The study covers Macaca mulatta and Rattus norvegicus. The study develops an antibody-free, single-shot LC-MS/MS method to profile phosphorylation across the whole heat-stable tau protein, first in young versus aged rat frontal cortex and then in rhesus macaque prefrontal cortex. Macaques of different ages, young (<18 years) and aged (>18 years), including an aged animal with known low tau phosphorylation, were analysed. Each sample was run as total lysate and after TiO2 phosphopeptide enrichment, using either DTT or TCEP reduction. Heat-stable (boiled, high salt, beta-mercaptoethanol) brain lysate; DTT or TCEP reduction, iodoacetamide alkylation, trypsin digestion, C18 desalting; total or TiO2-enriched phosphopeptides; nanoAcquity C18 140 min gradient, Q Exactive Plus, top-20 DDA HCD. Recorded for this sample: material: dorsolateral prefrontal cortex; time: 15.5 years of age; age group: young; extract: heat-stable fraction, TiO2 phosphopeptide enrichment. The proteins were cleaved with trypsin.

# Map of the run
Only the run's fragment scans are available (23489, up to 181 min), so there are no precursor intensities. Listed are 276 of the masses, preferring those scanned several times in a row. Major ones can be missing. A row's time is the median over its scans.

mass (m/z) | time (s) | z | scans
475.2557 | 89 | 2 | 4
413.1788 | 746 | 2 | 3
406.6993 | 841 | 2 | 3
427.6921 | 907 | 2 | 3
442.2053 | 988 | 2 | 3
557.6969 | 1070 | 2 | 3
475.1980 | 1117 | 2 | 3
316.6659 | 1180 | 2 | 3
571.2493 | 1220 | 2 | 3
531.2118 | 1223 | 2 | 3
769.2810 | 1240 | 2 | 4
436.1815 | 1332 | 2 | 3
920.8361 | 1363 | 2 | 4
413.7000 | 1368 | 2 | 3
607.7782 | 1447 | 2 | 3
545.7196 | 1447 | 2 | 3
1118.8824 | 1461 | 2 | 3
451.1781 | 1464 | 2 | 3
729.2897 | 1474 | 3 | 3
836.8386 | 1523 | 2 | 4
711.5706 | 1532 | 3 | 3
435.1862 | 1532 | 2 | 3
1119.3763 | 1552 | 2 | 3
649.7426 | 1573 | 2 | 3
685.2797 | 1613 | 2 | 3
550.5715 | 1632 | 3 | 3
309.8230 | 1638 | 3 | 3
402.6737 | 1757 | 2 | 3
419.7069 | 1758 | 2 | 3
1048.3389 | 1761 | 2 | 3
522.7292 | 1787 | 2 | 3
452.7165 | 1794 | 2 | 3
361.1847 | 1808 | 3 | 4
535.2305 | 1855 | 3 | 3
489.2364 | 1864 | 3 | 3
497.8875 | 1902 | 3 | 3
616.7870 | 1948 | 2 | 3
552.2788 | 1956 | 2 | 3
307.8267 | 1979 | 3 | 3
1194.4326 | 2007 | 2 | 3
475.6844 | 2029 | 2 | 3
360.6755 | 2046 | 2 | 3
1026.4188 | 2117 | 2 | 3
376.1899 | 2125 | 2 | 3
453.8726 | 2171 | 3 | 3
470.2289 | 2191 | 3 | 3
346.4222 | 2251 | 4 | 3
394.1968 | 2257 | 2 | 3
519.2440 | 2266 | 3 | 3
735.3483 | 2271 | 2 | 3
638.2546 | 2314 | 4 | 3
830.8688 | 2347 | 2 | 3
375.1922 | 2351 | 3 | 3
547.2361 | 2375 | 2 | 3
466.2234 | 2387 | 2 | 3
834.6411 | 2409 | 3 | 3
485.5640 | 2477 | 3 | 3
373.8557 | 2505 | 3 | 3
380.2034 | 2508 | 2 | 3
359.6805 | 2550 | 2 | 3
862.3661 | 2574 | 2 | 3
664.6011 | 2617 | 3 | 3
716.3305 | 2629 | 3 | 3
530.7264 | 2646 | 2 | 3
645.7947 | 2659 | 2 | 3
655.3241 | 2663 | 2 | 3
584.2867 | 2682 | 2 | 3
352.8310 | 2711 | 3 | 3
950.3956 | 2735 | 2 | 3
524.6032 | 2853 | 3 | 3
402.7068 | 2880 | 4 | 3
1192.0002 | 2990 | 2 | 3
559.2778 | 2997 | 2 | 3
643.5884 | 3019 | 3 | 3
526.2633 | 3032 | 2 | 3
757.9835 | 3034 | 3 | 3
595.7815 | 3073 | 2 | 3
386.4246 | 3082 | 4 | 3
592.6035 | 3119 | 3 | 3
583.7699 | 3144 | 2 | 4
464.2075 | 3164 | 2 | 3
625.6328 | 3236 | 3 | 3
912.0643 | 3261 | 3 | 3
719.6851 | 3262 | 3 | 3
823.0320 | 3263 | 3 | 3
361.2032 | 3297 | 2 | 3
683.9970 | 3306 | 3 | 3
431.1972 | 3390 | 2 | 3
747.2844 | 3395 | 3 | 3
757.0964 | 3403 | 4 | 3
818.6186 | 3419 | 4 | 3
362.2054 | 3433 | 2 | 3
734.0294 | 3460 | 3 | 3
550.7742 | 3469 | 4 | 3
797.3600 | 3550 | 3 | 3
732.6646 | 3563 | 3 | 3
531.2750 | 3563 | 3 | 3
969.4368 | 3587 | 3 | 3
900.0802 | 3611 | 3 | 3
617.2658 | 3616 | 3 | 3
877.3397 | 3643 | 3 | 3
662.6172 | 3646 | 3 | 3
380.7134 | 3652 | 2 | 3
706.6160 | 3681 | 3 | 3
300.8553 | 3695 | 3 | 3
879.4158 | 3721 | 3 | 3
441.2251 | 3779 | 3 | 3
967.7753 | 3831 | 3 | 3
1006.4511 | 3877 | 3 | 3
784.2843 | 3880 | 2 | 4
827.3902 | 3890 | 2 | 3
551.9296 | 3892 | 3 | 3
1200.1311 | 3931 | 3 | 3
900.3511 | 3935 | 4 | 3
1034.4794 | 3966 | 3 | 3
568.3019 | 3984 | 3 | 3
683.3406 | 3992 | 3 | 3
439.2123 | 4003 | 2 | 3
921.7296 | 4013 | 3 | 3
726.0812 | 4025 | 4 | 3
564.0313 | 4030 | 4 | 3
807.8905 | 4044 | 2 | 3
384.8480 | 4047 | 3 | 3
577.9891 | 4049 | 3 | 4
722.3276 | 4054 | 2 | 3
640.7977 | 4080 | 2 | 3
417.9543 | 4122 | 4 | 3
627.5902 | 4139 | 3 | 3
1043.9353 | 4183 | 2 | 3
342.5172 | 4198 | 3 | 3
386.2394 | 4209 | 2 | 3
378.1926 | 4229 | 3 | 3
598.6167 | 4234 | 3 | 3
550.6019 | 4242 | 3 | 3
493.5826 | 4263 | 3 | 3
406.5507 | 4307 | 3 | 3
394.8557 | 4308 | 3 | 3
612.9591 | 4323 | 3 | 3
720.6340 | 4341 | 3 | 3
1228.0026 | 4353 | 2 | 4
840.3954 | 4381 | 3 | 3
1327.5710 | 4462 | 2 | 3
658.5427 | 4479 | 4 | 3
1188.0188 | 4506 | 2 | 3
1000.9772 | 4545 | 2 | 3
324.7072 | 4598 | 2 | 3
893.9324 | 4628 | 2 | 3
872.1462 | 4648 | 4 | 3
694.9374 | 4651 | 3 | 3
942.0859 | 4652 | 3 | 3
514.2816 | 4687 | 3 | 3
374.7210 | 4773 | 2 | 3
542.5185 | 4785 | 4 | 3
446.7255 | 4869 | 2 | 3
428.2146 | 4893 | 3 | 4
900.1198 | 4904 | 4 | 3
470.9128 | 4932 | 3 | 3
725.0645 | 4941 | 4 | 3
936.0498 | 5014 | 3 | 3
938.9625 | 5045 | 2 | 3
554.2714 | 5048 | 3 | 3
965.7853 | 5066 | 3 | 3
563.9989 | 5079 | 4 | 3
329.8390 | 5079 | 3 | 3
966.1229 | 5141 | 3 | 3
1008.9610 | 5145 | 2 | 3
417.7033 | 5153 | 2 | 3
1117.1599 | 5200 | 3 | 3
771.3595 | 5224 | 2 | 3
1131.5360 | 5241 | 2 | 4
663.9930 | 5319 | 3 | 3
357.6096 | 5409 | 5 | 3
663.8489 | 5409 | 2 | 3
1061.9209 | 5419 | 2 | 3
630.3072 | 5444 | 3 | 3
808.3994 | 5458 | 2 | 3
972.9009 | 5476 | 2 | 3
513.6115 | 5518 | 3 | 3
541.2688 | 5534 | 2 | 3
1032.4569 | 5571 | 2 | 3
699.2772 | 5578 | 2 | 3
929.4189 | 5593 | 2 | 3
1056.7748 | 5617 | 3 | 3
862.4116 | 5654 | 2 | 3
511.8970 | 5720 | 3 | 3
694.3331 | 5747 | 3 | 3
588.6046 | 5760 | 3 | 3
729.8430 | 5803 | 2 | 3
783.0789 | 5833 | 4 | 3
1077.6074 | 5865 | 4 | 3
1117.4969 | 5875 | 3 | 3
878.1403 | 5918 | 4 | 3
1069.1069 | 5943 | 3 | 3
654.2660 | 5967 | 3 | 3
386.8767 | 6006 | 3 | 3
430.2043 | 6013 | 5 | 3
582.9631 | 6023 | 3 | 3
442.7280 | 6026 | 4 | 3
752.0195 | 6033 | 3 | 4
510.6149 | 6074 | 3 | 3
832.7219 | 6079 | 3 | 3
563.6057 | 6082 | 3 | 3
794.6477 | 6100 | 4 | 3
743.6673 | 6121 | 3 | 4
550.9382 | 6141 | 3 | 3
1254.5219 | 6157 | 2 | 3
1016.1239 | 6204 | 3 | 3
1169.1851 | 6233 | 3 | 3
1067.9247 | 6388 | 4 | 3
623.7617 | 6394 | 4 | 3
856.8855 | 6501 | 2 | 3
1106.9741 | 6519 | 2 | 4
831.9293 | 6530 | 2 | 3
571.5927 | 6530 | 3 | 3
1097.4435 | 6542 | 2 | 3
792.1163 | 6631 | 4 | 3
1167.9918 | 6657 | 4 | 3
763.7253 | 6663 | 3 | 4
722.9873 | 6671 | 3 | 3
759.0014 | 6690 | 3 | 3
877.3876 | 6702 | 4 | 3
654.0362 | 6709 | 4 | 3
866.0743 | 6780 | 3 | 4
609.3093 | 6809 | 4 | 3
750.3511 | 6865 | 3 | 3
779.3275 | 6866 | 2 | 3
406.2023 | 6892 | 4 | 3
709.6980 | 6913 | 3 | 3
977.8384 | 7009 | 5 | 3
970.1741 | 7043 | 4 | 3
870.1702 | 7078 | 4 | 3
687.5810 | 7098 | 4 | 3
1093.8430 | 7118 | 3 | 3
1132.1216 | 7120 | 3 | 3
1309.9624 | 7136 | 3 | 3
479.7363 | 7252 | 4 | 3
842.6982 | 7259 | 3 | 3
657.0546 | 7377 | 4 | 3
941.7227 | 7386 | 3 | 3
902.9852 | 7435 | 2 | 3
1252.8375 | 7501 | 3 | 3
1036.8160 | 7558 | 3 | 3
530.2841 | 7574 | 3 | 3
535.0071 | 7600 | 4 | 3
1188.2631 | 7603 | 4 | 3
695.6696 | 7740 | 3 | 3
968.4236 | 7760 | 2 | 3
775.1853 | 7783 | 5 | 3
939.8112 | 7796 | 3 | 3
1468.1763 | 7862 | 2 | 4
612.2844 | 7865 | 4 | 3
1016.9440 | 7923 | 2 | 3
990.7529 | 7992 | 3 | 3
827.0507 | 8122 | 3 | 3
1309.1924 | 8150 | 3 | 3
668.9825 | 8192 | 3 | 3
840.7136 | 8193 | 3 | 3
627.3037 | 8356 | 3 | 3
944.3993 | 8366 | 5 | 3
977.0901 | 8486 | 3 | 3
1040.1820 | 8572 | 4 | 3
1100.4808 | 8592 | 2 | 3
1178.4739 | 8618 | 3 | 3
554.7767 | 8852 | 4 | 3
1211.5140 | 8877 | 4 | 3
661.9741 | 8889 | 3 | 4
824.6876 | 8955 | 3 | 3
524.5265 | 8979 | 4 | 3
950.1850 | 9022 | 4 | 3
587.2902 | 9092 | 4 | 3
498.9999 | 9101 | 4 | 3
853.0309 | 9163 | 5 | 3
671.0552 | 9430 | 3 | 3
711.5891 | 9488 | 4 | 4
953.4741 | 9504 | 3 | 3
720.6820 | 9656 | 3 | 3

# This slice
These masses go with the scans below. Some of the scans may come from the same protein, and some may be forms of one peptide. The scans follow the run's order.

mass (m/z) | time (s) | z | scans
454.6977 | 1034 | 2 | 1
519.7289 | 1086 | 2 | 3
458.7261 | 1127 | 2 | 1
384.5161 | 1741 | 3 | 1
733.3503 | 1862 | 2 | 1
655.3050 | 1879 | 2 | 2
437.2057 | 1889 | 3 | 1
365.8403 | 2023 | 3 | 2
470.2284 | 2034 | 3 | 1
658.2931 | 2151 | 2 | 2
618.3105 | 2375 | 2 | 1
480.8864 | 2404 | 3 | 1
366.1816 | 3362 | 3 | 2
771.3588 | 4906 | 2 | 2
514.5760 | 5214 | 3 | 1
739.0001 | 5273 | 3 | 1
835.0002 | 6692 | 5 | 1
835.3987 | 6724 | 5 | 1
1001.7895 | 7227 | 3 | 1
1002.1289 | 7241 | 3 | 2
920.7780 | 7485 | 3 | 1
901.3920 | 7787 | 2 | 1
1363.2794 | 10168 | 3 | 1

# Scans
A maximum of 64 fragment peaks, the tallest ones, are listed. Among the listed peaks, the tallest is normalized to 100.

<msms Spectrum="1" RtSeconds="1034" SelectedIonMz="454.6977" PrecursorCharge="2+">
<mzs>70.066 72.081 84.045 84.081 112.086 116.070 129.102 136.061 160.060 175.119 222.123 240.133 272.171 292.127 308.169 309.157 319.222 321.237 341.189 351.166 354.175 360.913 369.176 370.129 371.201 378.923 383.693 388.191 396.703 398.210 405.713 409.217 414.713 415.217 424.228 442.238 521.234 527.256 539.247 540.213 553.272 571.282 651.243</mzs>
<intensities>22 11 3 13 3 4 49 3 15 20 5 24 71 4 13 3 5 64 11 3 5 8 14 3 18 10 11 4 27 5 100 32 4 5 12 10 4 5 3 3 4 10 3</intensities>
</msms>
Proposed peptide: [Gln->pyro-Glu]-QKETS[Phospho]PR 0.95
What each peak is: imm(P) 70.066 | a1 84.045 | imm(K-NH3) 84.081 | imm(R-NH3) 112.086 | y1 175.119 | b2-H2O 222.123 | b2 240.133 | y2 272.171 | y3-H3PO4 341.189 | b3-H2O 351.166 | b3 369.176 | y4-H3PO4 442.238 | b5-H3PO4 539.247 | y4 540.213 | y5-H3PO4 571.282 | y5-H2O 651.243

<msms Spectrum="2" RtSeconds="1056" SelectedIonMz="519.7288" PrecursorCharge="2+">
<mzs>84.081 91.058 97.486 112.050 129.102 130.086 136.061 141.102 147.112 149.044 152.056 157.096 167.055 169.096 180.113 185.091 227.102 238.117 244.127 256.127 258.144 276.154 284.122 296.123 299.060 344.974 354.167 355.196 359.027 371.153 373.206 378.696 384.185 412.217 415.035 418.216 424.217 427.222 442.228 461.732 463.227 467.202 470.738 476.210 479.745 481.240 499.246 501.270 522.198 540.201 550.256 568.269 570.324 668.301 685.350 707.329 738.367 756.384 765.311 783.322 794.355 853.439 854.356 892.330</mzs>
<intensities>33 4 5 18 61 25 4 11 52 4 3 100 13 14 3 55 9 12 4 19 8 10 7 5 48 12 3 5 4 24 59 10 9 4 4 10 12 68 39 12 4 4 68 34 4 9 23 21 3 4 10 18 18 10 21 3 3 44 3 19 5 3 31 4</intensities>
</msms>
Proposed peptide: SPADKS[Phospho]PEK 0.99
What each peak is: imm(K-NH3) 84.081 | y1-H2O 129.102 | y1-NH3 130.086 | PA-CO internal 141.102 | y1 147.112 | a2 157.096 | PA internal 169.096 | b2 185.091 | PE internal 227.102 | b3-H2O 238.117 | DK internal 244.127 | b3 256.127 | y2-H2O 258.144 | y2 276.154 | PAD internal 284.122 | y3-H2O 355.196 | b4 371.153 | y3 373.206 | y7-H3PO4(2+) 378.696 | PADK internal 412.217 | y8-H3PO4(2+) 427.222 | y4-H3PO4 442.228 | y8-H2O(2+) 467.202 | p-H3PO4(2+) 470.738 | y8(2+) 476.210 | b5-H2O 481.240 | b5 499.246 | y4-H2O 522.198 | y4 540.201 | b6-H3PO4 568.269 | y5-H3PO4 570.324 | y5 668.301 | y6-H3PO4 685.350 | y7-H3PO4 756.384 | y6-H2O 765.311 | y6 783.322 | b8-H3PO4 794.355 | y8-H3PO4 853.439 | y7 854.356 | b8 892.330

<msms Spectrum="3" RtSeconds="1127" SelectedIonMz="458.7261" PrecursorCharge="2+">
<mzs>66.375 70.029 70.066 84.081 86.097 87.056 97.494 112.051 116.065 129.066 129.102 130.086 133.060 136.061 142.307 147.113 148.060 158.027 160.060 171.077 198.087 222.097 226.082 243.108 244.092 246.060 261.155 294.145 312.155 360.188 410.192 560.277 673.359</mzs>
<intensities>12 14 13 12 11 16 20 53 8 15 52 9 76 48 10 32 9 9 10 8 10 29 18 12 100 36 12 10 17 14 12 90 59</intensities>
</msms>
Proposed peptide: not identified

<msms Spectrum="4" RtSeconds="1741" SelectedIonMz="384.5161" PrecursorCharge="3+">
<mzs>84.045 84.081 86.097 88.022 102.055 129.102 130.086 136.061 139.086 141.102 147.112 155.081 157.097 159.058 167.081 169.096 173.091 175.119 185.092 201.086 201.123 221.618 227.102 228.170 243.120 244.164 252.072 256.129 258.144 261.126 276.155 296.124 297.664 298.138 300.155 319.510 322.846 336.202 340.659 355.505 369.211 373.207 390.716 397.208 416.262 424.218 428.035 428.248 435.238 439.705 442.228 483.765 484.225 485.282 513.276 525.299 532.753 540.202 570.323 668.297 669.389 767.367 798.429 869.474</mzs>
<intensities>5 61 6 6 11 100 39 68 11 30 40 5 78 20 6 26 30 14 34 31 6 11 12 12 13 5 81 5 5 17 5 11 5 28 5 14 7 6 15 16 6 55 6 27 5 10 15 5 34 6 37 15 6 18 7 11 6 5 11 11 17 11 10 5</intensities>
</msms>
Proposed peptide: SPAEVKS[Phospho]PEK 0.99
What each peak is: imm(E-H2O) 84.045 | imm(K-NH3) 84.081 | imm(E) 102.055 | y1-H2O 129.102 | y1-NH3 130.086 | y1 147.112 | a2 157.097 | b2-H2O 167.081 | b2 185.092 | y4-H3PO4(2+) 221.618 | b3 256.129 | y2-H2O 258.144 | y2 276.155 | b6-H2O(2+) 297.664 | PAE internal 298.138 | AEV internal 300.155 | y9(3+) 355.505 | y3 373.207 | PAEV internal 397.208 | AEVK internal 428.248 | y8-H3PO4(2+) 435.238 | y7-H2O(2+) 439.705 | y4-H3PO4 442.228 | y9-H3PO4(2+) 483.765 | y8(2+) 484.225 | PAEVK internal 525.299 | y9(2+) 532.753 | y4 540.202 | y5-H3PO4 570.323 | y5 668.297 | y6-H3PO4 669.389 | y6 767.367 | y7-H3PO4 798.429 | y8-H3PO4 869.474

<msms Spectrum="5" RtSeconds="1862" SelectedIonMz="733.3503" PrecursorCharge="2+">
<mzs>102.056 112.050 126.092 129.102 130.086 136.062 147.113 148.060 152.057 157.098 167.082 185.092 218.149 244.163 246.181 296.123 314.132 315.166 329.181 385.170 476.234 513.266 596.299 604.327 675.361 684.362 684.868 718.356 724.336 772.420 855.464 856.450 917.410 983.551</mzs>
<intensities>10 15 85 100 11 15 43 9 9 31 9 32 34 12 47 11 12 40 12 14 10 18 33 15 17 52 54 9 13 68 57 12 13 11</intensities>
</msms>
Proposed peptide: SPEAKT[Phospho]PAKEEAK 0.99
What each peak is: imm(E) 102.056 | y1-H2O 129.102 | y1-NH3 130.086 | y1 147.113 | a2 157.098 | b2-H2O 167.082 | b2 185.092 | y2 218.149 | b3-H2O 296.123 | b3 314.132 | y3-H2O 329.181 | b4 385.170 | y4 476.234 | b5 513.266 | b6-H3PO4 596.299 | y5 604.327 | y6 675.361 | p-H3PO4(2+) 684.362 | p-H3PO4(2+) isotope 684.868 | p-H2O(2+) 724.336 | y7 772.420 | y8-H3PO4 855.464 | y9-H3PO4 983.551

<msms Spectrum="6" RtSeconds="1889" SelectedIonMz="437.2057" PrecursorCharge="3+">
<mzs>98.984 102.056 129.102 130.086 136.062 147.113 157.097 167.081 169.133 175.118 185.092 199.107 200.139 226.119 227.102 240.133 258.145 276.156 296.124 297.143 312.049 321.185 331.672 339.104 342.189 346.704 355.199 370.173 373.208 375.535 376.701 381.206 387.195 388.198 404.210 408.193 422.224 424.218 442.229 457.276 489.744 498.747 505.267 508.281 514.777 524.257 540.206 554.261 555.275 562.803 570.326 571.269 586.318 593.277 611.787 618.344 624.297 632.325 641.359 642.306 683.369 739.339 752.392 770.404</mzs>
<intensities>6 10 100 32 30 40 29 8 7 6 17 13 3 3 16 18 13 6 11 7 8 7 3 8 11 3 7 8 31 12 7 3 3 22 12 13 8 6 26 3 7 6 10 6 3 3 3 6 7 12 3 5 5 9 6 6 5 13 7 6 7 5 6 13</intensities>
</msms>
Proposed peptide: SPEKEAKS[Phospho]PEK 0.99
What each peak is: imm(E) 102.056 | y1-H2O 129.102 | y1-NH3 130.086 | y1 147.113 | a2 157.097 | b2-H2O 167.081 | b2 185.092 | PE-CO internal 199.107 | AK internal 200.139 | PE internal 227.102 | y2-H2O 258.145 | y2 276.156 | b3-H2O 296.124 | y6-H3PO4(2+) 321.185 | y3-H2O 355.199 | y6(2+) 370.173 | y3 373.208 | b7-H2O(2+) 376.701 | y10(3+) 408.193 | b4-H2O 424.218 | b4 442.229 | KEAK internal 457.276 | y8(2+) 498.747 | y4 540.206 | y9-H2O(2+) 554.261 | PEKEA internal 555.275 | y10-H3PO4(2+) 562.803 | y5-H3PO4 570.326 | b5 571.269 | y10(2+) 611.787 | b6-H2O 624.297 | y6-H3PO4 641.359 | b6 642.306 | PEKEAK internal 683.369 | y6 739.339 | b7-H2O 752.392 | b7 770.404

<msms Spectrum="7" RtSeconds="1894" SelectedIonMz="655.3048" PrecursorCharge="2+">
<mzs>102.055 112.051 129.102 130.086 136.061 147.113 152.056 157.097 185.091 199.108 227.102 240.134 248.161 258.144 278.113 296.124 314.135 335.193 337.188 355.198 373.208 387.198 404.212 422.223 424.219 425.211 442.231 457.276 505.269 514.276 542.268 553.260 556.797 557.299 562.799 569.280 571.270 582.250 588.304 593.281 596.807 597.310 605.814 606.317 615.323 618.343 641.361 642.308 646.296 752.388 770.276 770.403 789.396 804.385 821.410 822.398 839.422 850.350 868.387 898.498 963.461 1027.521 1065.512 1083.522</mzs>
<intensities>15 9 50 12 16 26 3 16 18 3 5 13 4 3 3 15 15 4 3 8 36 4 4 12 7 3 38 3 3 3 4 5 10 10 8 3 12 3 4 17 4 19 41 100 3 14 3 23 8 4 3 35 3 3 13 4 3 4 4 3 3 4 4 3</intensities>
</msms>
The same neutral mass as scan 6, at another charge and at about the same time. Shared peaks include scan 6's b2, b4, b5, b6, b7, y1 and y3.
Proposed peptide: SPEKEAKS[Phospho]PEK 0.99
What each peak is: imm(E) 102.055 | y1-H2O 129.102 | y1-NH3 130.086 | y1 147.113 | a2 157.097 | b2 185.091 | PE-CO internal 199.108 | PE internal 227.102 | y2-H2O 258.144 | b3-H2O 296.124 | b3 314.135 | y3-H2O 355.198 | y3 373.208 | b4-H2O 424.219 | b4 442.231 | KEAK internal 457.276 | y9-H3PO4(2+) 514.276 | b5-H2O 553.260 | y10-H3PO4(2+) 562.799 | b5 571.270 | b10(2+) 582.250 | p-H3PO4(2+) 606.317 | y6-H3PO4 641.361 | b6 642.308 | p-H2O(2+) 646.296 | b7-H2O 752.388 | b7 770.403 | b8-H3PO4 839.422 | y7 868.387 | y8-H3PO4 898.498 | b10-H3PO4 1065.512

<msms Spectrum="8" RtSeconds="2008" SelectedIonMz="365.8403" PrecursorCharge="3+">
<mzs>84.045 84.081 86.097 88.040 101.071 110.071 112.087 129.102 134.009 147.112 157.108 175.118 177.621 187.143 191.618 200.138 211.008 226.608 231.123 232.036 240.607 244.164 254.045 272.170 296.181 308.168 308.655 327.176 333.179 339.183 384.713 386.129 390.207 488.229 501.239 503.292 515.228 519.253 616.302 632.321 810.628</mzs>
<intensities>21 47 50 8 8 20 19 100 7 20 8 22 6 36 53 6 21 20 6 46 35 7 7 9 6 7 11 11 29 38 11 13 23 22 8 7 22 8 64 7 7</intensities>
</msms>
Proposed peptide: RRS[Phospho]PEQSR 0.99
What each peak is: imm(E-H2O) 84.045 | imm(Q) 101.071 | imm(R-NH3) 112.087 | b2(2+) 157.108 | y1 175.118 | b3-H3PO4(2+) 191.618 | b3(2+) 240.607 | b2-NH3 296.181 | y5(2+) 308.655 | p-H3PO4(3+) 333.179 | y3 390.207 | y4-H2O 501.239 | y4 519.253 | y5 616.302

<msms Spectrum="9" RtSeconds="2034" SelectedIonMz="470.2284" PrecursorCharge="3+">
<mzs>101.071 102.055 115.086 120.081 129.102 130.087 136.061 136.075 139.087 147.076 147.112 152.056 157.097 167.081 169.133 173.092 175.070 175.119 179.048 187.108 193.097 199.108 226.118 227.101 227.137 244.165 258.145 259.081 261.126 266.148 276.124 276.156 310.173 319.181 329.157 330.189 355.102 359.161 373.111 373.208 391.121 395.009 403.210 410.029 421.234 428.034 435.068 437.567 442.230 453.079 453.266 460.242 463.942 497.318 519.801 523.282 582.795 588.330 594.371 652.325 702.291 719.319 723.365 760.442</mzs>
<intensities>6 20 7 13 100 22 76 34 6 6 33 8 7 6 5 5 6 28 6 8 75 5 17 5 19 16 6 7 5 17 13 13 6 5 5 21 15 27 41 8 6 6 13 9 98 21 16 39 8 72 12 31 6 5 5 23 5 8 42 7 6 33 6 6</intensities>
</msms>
Proposed peptide: S[Phospho]PVKEEAKSPEK 0.99
What each peak is: imm(E) 102.055 | y1-H2O 129.102 | y1-NH3 130.087 | y1 147.112 | b2-H3PO4 167.081 | y3(2+) 187.108 | y2-H2O 258.145 | b3-H3PO4 266.148 | y2 276.156 | y6(2+) 330.189 | y3 373.208 | p-H3PO4(3+) 437.567 | y4-H2O 442.230 | y4 460.242 | y9(2+) 523.282 | b11-H3PO4(2+) 582.795 | y5 588.330 | b6-H3PO4 652.325 | b7-H3PO4 723.365

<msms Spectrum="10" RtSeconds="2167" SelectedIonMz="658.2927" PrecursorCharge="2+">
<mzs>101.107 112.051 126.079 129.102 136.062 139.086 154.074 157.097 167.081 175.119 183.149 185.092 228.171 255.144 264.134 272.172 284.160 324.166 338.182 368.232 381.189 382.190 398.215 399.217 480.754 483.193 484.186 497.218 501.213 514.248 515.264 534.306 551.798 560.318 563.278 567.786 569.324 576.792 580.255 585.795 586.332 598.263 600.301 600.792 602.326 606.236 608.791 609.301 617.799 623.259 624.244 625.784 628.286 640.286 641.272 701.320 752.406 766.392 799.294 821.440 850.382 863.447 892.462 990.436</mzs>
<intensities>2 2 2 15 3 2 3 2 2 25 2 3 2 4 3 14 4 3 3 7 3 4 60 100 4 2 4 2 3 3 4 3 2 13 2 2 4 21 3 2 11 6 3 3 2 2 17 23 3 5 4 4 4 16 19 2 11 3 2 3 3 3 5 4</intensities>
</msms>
Proposed peptide: KVAS[Phospho]PS[Phospho]PQSVR 0.90
What each peak is: a1 101.107 | y1 175.119 | b2 228.171 | b4-H3PO4 368.232 | y5 586.332 | p-H3PO4(2+) 609.301 | y7-H3PO4 752.406 | y7 850.382 | y9-H3PO4 990.436

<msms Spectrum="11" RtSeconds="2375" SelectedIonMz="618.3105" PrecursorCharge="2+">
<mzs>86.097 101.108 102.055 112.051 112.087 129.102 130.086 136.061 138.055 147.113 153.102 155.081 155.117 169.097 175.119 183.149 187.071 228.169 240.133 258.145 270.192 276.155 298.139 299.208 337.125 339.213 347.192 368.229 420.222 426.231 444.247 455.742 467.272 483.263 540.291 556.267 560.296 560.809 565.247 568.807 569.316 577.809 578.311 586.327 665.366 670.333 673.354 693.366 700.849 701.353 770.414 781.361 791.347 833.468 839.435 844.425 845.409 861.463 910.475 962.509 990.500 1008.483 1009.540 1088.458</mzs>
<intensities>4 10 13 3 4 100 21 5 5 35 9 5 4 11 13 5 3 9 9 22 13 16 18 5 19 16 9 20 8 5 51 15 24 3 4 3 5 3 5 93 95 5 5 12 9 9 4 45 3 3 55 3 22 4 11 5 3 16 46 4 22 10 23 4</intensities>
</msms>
Against scan 10, this peptide measures about 79.96 Da lighter. Shared peaks include that scan's b2, y1 and y5. Moved by the same mass: that scan's y7 to 770.414.
Proposed peptide: KVAS[Phospho]PSPQSVR 0.99
What each peak is: a1 101.108 | imm(R-NH3) 112.087 | y1 175.119 | b2 228.169 | b3 299.208 | b4-H3PO4 368.229 | y8-H3PO4(2+) 420.222 | y9-H3PO4(2+) 455.742 | p-H3PO4(2+) 569.316 | y5 586.327 | y6 673.354 | y7 770.414 | y8-H3PO4 839.435 | y9-H3PO4 910.475 | y10-H3PO4 1009.540

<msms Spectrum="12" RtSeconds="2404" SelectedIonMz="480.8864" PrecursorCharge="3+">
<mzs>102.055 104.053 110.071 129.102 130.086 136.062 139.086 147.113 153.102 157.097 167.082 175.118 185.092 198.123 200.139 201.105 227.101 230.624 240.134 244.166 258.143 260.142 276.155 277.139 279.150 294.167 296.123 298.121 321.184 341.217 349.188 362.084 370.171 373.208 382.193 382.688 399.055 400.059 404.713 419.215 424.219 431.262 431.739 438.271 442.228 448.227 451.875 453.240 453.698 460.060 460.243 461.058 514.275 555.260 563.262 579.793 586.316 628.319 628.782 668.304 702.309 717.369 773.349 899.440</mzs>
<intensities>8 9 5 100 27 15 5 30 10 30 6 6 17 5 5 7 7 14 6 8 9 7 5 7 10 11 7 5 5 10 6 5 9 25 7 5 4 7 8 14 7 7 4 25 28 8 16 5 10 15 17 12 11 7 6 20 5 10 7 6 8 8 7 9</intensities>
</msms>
Proposed peptide: SPMKEEAKS[Phospho]PEK 0.99
What each peak is: imm(E) 102.055 | imm(M) 104.053 | y1-H2O 129.102 | y1-NH3 130.086 | y1 147.113 | a2 157.097 | b2-H2O 167.082 | b2 185.092 | AK internal 200.139 | PE internal 227.101 | y2-H2O 258.143 | MK internal 260.142 | y2 276.155 | b3-H2O 298.121 | y6-H3PO4(2+) 321.184 | y6(2+) 370.171 | y3 373.208 | y4-H3PO4 442.228 | p-H3PO4(3+) 448.227 | y11(3+) 451.875 | y9-H3PO4(2+) 514.275 | b5-H2O 555.260 | y9(2+) 563.262 | y10-H3PO4(2+) 579.793 | y11-H3PO4(2+) 628.319 | y10(2+) 628.782 | y5 668.304 | b6 702.309 | b7 773.349 | y8-H3PO4 899.440

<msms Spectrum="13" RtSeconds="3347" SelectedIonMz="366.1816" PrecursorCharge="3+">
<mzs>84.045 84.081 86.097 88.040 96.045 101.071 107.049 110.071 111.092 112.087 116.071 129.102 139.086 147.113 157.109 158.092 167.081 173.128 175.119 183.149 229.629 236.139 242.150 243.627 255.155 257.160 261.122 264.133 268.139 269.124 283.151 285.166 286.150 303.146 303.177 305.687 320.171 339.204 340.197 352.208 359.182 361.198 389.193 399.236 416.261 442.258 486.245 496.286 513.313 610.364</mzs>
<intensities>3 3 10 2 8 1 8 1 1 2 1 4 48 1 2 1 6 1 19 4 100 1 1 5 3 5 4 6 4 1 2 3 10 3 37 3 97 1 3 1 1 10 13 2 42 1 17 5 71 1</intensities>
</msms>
Proposed peptide: RYS[Phospho]PPIQR 0.99
What each peak is: imm(Q-NH3) 84.045 | imm(L/I) 86.097 | imm(Q) 101.071 | imm(R-NH3) 112.087 | y1-H2O 157.109 | y1-NH3 158.092 | y1 175.119 | IQ internal 242.150 | b4-H3PO4(2+) 243.627 | y4(2+) 257.160 | y2-H2O 285.166 | y2-NH3 286.150 | b2-NH3 303.146 | y2 303.177 | y5(2+) 305.687 | b2 320.171 | PIQ internal 339.204 | y6-H3PO4(2+) 340.197 | y3-NH3 399.236 | y3 416.261 | b4-H3PO4 486.245 | y4-NH3 496.286 | y4 513.313 | y5 610.364

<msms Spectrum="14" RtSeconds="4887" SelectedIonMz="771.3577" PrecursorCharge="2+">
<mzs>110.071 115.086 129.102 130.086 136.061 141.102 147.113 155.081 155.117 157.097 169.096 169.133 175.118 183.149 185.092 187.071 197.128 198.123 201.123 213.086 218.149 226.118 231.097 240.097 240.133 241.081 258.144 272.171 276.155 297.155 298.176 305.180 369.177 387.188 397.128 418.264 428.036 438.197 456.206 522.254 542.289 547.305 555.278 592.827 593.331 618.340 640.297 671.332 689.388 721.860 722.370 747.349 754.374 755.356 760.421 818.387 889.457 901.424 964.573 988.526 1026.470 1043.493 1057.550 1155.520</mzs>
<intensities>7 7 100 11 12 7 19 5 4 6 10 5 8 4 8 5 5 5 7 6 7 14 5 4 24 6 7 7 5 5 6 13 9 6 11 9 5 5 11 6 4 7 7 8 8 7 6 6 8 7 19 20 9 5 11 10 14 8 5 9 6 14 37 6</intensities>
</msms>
Proposed peptide: [Acetyl]-SEKS[Phospho]VEAAAELSAK 0.99
What each peak is: y1-H2O 129.102 | y1-NH3 130.086 | y1 147.113 | y2-NH3 201.123 | y2 218.149 | a2 231.097 | b2-H2O 241.081 | y3 305.180 | b3-H2O 369.177 | b3 387.188 | y4 418.264 | b4-H3PO4 456.206 | y5 547.305 | b5-H3PO4 555.278 | y12-H3PO4(2+) 593.331 | y6 618.340 | y7 689.388 | p-H3PO4(2+) 722.370 | b7-H3PO4 755.356 | y8 760.421 | y9 889.457 | y10 988.526 | b10-H3PO4 1026.470 | y11-H3PO4 1057.550 | y11 1155.520

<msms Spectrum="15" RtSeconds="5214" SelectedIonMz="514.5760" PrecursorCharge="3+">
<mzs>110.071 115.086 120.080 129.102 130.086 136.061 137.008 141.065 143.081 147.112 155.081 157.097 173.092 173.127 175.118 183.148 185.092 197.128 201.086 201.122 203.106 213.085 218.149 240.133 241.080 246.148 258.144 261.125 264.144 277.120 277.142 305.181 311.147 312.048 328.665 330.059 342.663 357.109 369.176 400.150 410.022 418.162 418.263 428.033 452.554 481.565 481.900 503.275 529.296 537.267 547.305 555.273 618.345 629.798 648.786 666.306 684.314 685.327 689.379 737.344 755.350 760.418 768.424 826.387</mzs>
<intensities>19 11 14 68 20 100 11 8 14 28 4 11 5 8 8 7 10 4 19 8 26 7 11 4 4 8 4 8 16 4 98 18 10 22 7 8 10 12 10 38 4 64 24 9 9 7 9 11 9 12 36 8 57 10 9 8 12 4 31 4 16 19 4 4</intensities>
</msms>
The same neutral mass as scan 14, in a different charge state, but 5 min later. A modification may sit on another residue here, which would move the fragments between the two sites. Shared peaks include that scan's y1, y2, y3, y4, y5, y6, y7 and y8.
Proposed peptide: [Acetyl]-S[Phospho]EKSVEAAAELSAK 0.75; [Acetyl]-SEKS[Phospho]VEAAAELSAK 0.25
These differ only in where the modification sits.
What each peak is for the leading candidate: y1-H2O 129.102 | y1-NH3 130.086 | y1 147.112 | b3-H3PO4(2+) 185.092 | y2-NH3 201.122 | y2 218.149 | b2-H3PO4 241.080 | y3 305.181 | b6-H3PO4(2+) 342.663 | b3-H3PO4 369.176 | b7-H2O(2+) 418.162 | y4 418.263 | y5-H2O 529.296 | y5 547.305 | b5-H3PO4 555.273 | y6 618.345 | b6-H3PO4 684.314 | y7 689.379 | b7-H3PO4 755.350 | y8 760.418 | b8-H3PO4 826.387

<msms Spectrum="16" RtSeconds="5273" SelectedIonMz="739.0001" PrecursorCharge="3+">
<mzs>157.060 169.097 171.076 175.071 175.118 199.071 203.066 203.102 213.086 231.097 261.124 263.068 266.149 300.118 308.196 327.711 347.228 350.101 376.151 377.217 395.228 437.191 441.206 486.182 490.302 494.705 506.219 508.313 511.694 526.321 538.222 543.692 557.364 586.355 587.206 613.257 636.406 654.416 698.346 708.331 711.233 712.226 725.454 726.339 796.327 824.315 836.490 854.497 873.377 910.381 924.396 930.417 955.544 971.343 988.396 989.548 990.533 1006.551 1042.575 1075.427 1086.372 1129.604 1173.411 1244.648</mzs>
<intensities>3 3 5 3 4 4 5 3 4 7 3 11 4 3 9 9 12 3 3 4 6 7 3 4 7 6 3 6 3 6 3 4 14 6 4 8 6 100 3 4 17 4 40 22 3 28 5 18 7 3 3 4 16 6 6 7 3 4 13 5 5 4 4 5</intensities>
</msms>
Proposed peptide: KAGS[Phospho]DGDIM[Oxidation]DSSTEAPPISIK 0.99
What each peak is: SS-H2O internal 157.060 | AP internal 169.097 | SS internal 175.071 | DS internal 203.066 | TE-CO internal 203.102 | TE-H2O internal 213.086 | TE internal 231.097 | IM[Oxidation] internal 261.124 | M[Oxidation]D internal 263.068 | APP internal 266.149 | PPI internal 308.196 | y6(2+) 327.711 | y3 347.228 | M[Oxidation]DS internal 350.101 | DIM[Oxidation] internal 376.151 | PPIS internal 395.228 | b9-H3PO4(2+) 437.191 | b5-H3PO4 441.206 | b9(2+) 486.182 | b10-H3PO4(2+) 494.705 | PPISI internal 508.313 | b11-H3PO4(2+) 538.222 | b10(2+) 543.692 | y5 557.364 | b11(2+) 587.206 | b7-H3PO4 613.257 | y6-H2O 636.406 | y6 654.416 | b7 711.233 | y7 725.454 | b8-H3PO4 726.339 | a8 796.327 | b8 824.315 | y8-H2O 836.490 | y8 854.497 | b9-H3PO4 873.377 | y9 955.544 | b9 971.343 | b10-H3PO4 988.396 | y10 1042.575 | b11-H3PO4 1075.427 | b10 1086.372 | y11 1129.604 | b11 1173.411

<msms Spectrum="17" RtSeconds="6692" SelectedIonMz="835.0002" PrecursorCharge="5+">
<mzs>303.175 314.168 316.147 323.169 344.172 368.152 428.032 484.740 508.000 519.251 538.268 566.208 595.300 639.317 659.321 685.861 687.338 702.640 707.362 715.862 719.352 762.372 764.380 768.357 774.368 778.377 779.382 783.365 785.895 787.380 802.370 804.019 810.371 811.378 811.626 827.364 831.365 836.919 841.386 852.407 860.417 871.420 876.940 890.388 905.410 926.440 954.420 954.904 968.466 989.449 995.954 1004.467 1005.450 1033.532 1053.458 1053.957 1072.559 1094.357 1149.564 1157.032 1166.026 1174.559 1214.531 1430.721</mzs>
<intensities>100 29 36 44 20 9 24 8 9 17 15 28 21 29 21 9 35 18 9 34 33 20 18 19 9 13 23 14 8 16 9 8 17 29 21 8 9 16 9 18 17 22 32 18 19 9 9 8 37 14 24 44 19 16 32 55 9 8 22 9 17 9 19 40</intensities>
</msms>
Proposed peptide: LEAPPSPSLGSGLGTEHLPPQPTESSS[Phospho]PERSPPSPATDQR 0.45; LEAPPSPSLGSGLGTEHLPPQPTES[Phospho]SSPERSPPSPATDQR 0.20; LEAPPSPSLGSGLGTEHLPPQPTESS[Phospho]SPERSPPSPATDQR 0.20
These differ only in where the modification sits.
What each peak is for the leading candidate: y2 303.175 | b3 314.168 | PPQ internal 323.169 | y6(2+) 344.172 | TEH internal 368.152 | y9(2+) 484.740 | y4 519.251 | b6 595.300 | y6 687.338 | y19(3+) 702.640 | y13(2+) 719.352 | y7 774.368 | b8 779.382 | y8 871.420 | y17-H3PO4(2+) 905.410 | y17(2+) 954.420 | y9 968.466 | y19-H3PO4(2+) 1004.467 | b21(2+) 1033.532 | y19(2+) 1053.458 | y19(2+) isotope 1053.957 | y21(2+) 1166.026 | y22(2+) 1214.531

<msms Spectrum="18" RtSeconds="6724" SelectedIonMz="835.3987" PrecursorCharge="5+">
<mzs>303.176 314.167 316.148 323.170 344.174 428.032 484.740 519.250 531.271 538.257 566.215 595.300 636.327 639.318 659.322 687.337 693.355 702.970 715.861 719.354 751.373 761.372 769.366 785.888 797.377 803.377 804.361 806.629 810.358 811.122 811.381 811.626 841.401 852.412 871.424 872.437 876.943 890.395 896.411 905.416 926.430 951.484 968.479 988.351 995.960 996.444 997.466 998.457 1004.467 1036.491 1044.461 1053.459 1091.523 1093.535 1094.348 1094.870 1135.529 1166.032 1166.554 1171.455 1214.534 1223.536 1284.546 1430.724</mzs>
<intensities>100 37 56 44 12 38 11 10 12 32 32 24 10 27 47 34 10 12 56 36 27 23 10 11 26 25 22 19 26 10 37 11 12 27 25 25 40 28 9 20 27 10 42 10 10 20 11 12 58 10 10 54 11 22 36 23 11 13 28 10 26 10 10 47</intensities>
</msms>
Proposed peptide: LEAPPSPSLGSGLGTEHLPPQPTESSS[Phospho]PERSPPSPATDQR at M+2 0.60; LEAPPSPSLGSGLGTEHLPPQPTESS[Phospho]SPERSPPSPATDQR at M+2 0.25
These differ only in where the modification sits.
What each peak is for the leading candidate: y2 303.176 | b3 314.167 | PPQ internal 323.170 | y6(2+) 344.174 | y9(2+) 484.740 | y4 519.250 | b6 595.300 | y6 687.337 | y13(2+) 719.354 | b8-H2O 761.372 | y15-H3PO4(2+) 797.377 | y8 871.424 | b18(2+) 872.437 | y17-H3PO4(2+) 905.416 | y9 968.479 | y19-H3PO4(2+) 1004.467 | y19-H2O(2+) 1044.461 | y19(2+) 1053.459 | b12 1093.535 | y21(2+) 1166.032 | y22(2+) 1214.534

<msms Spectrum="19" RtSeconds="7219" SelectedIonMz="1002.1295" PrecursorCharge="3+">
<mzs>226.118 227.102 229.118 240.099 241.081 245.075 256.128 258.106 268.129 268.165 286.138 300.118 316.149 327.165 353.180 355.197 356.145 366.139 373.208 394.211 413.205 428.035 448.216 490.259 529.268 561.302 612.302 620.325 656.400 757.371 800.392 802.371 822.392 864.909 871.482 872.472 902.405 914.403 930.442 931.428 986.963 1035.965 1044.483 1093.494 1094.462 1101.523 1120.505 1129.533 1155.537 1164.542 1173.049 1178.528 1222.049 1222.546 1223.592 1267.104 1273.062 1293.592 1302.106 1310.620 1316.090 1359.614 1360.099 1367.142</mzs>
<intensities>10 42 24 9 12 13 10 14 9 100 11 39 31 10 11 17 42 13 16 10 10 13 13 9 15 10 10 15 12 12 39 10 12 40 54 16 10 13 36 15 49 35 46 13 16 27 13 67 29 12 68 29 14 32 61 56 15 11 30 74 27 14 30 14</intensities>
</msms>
Proposed peptide: ATLSSTSGLDLMSESGEGEIS[Phospho]PQREVSR at M+1 0.85
What each peak is: PQ internal 226.118 | LD internal 229.118 | b3-H2O 268.165 | b4-H2O 355.197 | b4 373.208 | y4 490.259 | y11-H3PO4(2+) 620.325 | y16-H3PO4(2+) 864.909 | y7 871.482 | y17-H3PO4(2+) 930.442 | y18-H3PO4(2+) 986.963 | y18(2+) 1035.965 | y19-H3PO4(2+) 1044.483 | y19(2+) 1093.494 | y21-H3PO4(2+) 1129.533 | y22-H3PO4(2+) 1173.049 | y21(2+) 1178.528 | y22(2+) 1222.049 | y22(2+) isotope 1222.546 | y23-H3PO4(2+) 1223.592 | y24-H3PO4(2+) 1267.104 | y25-H3PO4(2+) 1310.620 | y24(2+) 1316.090 | y25(2+) 1359.614 | y26-H3PO4(2+) 1367.142

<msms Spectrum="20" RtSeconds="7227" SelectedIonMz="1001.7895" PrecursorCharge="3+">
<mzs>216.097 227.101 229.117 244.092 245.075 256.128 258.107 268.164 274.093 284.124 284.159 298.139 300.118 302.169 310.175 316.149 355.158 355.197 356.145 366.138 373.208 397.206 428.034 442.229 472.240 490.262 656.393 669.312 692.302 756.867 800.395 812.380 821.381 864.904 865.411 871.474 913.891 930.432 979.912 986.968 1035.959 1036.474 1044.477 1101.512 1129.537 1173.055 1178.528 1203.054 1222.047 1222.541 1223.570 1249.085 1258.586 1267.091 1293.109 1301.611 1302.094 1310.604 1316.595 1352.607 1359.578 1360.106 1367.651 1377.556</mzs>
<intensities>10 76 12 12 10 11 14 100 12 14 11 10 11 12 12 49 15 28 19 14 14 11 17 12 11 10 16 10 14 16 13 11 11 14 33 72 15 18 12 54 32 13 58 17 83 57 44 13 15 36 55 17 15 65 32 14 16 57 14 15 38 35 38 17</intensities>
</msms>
Proposed peptide: ATLSSTSGLDLMSESGEGEIS[Phospho]PQREVSR 0.95
What each peak is: LD internal 229.117 | GEG internal 244.092 | b3-H2O 268.164 | TLS-H2O internal 284.159 | EVS-H2O internal 298.139 | TLS internal 302.169 | EVS internal 316.149 | b4-H2O 355.197 | b4 373.208 | b5-H2O 442.229 | y4 490.262 | y11(2+) 669.312 | y14-H3PO4(2+) 756.867 | y16-H3PO4(2+) 864.904 | y7 871.474 | y16(2+) 913.891 | y17-H3PO4(2+) 930.432 | y18-H3PO4(2+) 986.968 | y18(2+) 1035.959 | y19-H3PO4(2+) 1044.477 | y21-H3PO4(2+) 1129.537 | y22-H3PO4(2+) 1173.055 | y21(2+) 1178.528 | y22(2+) 1222.047 | y22(2+) isotope 1222.541 | y23-H3PO4(2+) 1223.570 | y24-H3PO4(2+) 1267.091 | y25-H3PO4(2+) 1310.604

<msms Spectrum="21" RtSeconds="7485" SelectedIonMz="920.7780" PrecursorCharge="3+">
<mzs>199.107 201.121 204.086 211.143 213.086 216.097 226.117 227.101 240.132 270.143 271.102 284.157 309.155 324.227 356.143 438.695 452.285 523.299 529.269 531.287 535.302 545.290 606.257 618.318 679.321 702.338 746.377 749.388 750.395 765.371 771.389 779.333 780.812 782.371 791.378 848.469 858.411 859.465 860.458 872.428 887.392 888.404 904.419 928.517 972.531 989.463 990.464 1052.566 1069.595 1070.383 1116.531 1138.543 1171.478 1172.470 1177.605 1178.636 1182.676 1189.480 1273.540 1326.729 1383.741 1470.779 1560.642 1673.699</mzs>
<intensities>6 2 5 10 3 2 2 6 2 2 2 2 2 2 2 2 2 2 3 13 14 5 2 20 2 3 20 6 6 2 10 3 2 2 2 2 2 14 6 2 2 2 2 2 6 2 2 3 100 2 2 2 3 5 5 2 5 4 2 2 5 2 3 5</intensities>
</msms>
Proposed peptide: SSQPHS[Phospho]PTSSLTSGGSLPLLQSPASTR 0.55; S[Phospho]SQPHSPTSSLTSGGSLPLLQSPASTR 0.10; SS[Phospho]QPHSPTSSLTSGGSLPLLQSPASTR 0.10; SSQPHSPTS[Phospho]SLTSGGSLPLLQSPASTR 0.05
These differ only in where the modification sits.
What each peak is for the leading candidate: PT internal 199.107 | SL internal 201.121 | LP internal 211.143 | SQ internal 216.097 | QP internal 226.117 | LPL internal 324.227 | PLLQ internal 452.285 | y5 531.287 | y10(2+) 535.302 | b6-H3PO4 606.257 | y6 618.318 | y7 746.377 | b16-H2O(2+) 780.812 | y8 859.465 | y9 972.531 | y10-NH3 1052.566 | y10 1069.595 | b11-H2O 1171.478 | b11-NH3 1172.470 | y11 1182.676 | b11 1189.480 | y13 1326.729 | y14 1383.741 | y15 1470.779 | b16-H2O 1560.642 | b17-H2O 1673.699

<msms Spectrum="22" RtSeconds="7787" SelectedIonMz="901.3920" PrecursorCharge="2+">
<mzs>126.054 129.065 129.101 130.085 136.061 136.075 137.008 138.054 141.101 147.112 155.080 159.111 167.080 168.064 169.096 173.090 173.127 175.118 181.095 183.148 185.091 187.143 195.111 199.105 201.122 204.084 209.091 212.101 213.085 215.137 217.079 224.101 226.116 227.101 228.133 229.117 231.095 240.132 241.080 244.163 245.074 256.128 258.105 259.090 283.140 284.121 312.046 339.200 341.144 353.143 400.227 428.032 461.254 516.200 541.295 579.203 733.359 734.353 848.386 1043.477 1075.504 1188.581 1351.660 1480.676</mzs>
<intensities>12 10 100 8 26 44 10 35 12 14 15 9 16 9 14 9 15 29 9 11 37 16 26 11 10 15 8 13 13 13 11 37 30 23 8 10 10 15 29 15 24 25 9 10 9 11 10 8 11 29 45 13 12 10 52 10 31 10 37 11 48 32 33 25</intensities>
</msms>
Proposed peptide: S[Phospho]PGEYINIDFGEPGAR 0.99
What each peak is: imm(Y) 136.075 | b2-H3PO4 167.080 | y1 175.118 | b3-H3PO4 224.101 | PGA internal 226.116 | PGE internal 284.121 | GEPG internal 341.144 | b4-H3PO4 353.143 | y4 400.227 | b5-H3PO4 516.200 | y7 733.359 | y8 848.386 | y10 1075.504 | y11 1188.581 | y12 1351.660 | y13 1480.676

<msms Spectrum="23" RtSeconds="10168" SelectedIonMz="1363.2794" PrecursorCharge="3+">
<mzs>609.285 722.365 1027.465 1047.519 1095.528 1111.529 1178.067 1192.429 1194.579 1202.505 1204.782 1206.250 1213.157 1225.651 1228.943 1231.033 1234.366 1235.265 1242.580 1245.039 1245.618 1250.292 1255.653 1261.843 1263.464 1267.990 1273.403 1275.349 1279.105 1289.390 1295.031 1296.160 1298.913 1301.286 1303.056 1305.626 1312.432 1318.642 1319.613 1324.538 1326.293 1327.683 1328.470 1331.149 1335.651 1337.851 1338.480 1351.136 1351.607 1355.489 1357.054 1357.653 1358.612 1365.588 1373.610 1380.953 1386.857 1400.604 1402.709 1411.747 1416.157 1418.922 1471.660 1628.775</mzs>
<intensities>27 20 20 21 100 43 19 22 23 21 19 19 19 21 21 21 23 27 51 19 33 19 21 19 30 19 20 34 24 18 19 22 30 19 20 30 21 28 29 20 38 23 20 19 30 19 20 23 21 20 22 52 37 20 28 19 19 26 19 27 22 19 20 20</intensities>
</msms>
Proposed peptide: unidentified

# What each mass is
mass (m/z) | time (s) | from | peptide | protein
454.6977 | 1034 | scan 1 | [Gln->pyro-Glu]-QKETS[Phospho]PR | SRRM1
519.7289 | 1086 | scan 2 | SPADKS[Phospho]PEK | NEFH
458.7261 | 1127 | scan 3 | no label | -
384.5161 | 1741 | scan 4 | SPAEVKS[Phospho]PEK | NEFH
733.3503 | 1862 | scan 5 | SPEAKT[Phospho]PAKEEAK | NEFH
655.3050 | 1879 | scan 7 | SPEKEAKS[Phospho]PEK | NEFH
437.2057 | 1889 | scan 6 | SPEKEAKS[Phospho]PEK | NEFH
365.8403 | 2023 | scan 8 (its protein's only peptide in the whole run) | RRS[Phospho]PEQSR | FAM117B (rests on one peptide)
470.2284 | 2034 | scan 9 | S[Phospho]PVKEEAKSPEK | NEFH
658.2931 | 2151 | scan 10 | KVAS[Phospho]PS[Phospho]PQSVR | SRRM1
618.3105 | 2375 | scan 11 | KVAS[Phospho]PSPQSVR | SRRM1
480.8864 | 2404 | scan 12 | SPMKEEAKS[Phospho]PEK | a variant or close relative of NEFH
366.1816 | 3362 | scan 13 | RYS[Phospho]PPIQR | SRRM1
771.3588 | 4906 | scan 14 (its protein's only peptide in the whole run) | [Acetyl]-SEKS[Phospho]VEAAAELSAK | Ptms (rests on one peptide)
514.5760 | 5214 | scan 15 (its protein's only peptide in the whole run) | [Acetyl]-S[Phospho]EKSVEAAAELSAK (site uncertain) | Ptms (rests on one peptide)
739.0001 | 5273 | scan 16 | KAGS[Phospho]DGDIM[Oxidation]DSSTEAPPISIK | CARMIL2
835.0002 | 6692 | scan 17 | LEAPPSPSLGSGLGTEHLPPQPTESSS[Phospho]PERSPPSPATDQR (site uncertain) | CARMIL2
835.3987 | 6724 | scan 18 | LEAPPSPSLGSGLGTEHLPPQPTESSS[Phospho]PERSPPSPATDQR at M+2 (site uncertain) | CARMIL2
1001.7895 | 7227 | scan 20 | ATLSSTSGLDLMSESGEGEIS[Phospho]PQREVSR | LMO7
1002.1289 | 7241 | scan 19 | ATLSSTSGLDLMSESGEGEIS[Phospho]PQREVSR at M+1 | LMO7
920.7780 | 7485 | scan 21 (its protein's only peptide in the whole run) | SSQPHS[Phospho]PTSSLTSGGSLPLLQSPASTR (site uncertain) | AMOT (rests on one peptide)
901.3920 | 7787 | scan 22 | S[Phospho]PGEYINIDFGEPGAR | IRS2
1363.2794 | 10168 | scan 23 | no label | -

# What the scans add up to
- Scans 1, 10, 11 and 13: 3 peptides of Serine/arginine repetitive matrix protein 1 (SRRM1, F7FWH8). These scans cover residues 539-545, 597-604 and 737-747 of its 906 residues.
- Scans 2, 4, 5, 6, 7, 9 and 12: 6 peptides of Neurofilament heavy polypeptide (NEFH, A0A5F7ZGF5) or of its close relatives.
- Scans 16, 17 and 18: 2 peptides of Capping protein, Arp2/3 and myosin-I linker protein 2 (CARMIL2, A0A1D5QSG7). These scans cover residues 1244-1264 and 1391-1430 of its 1436 residues.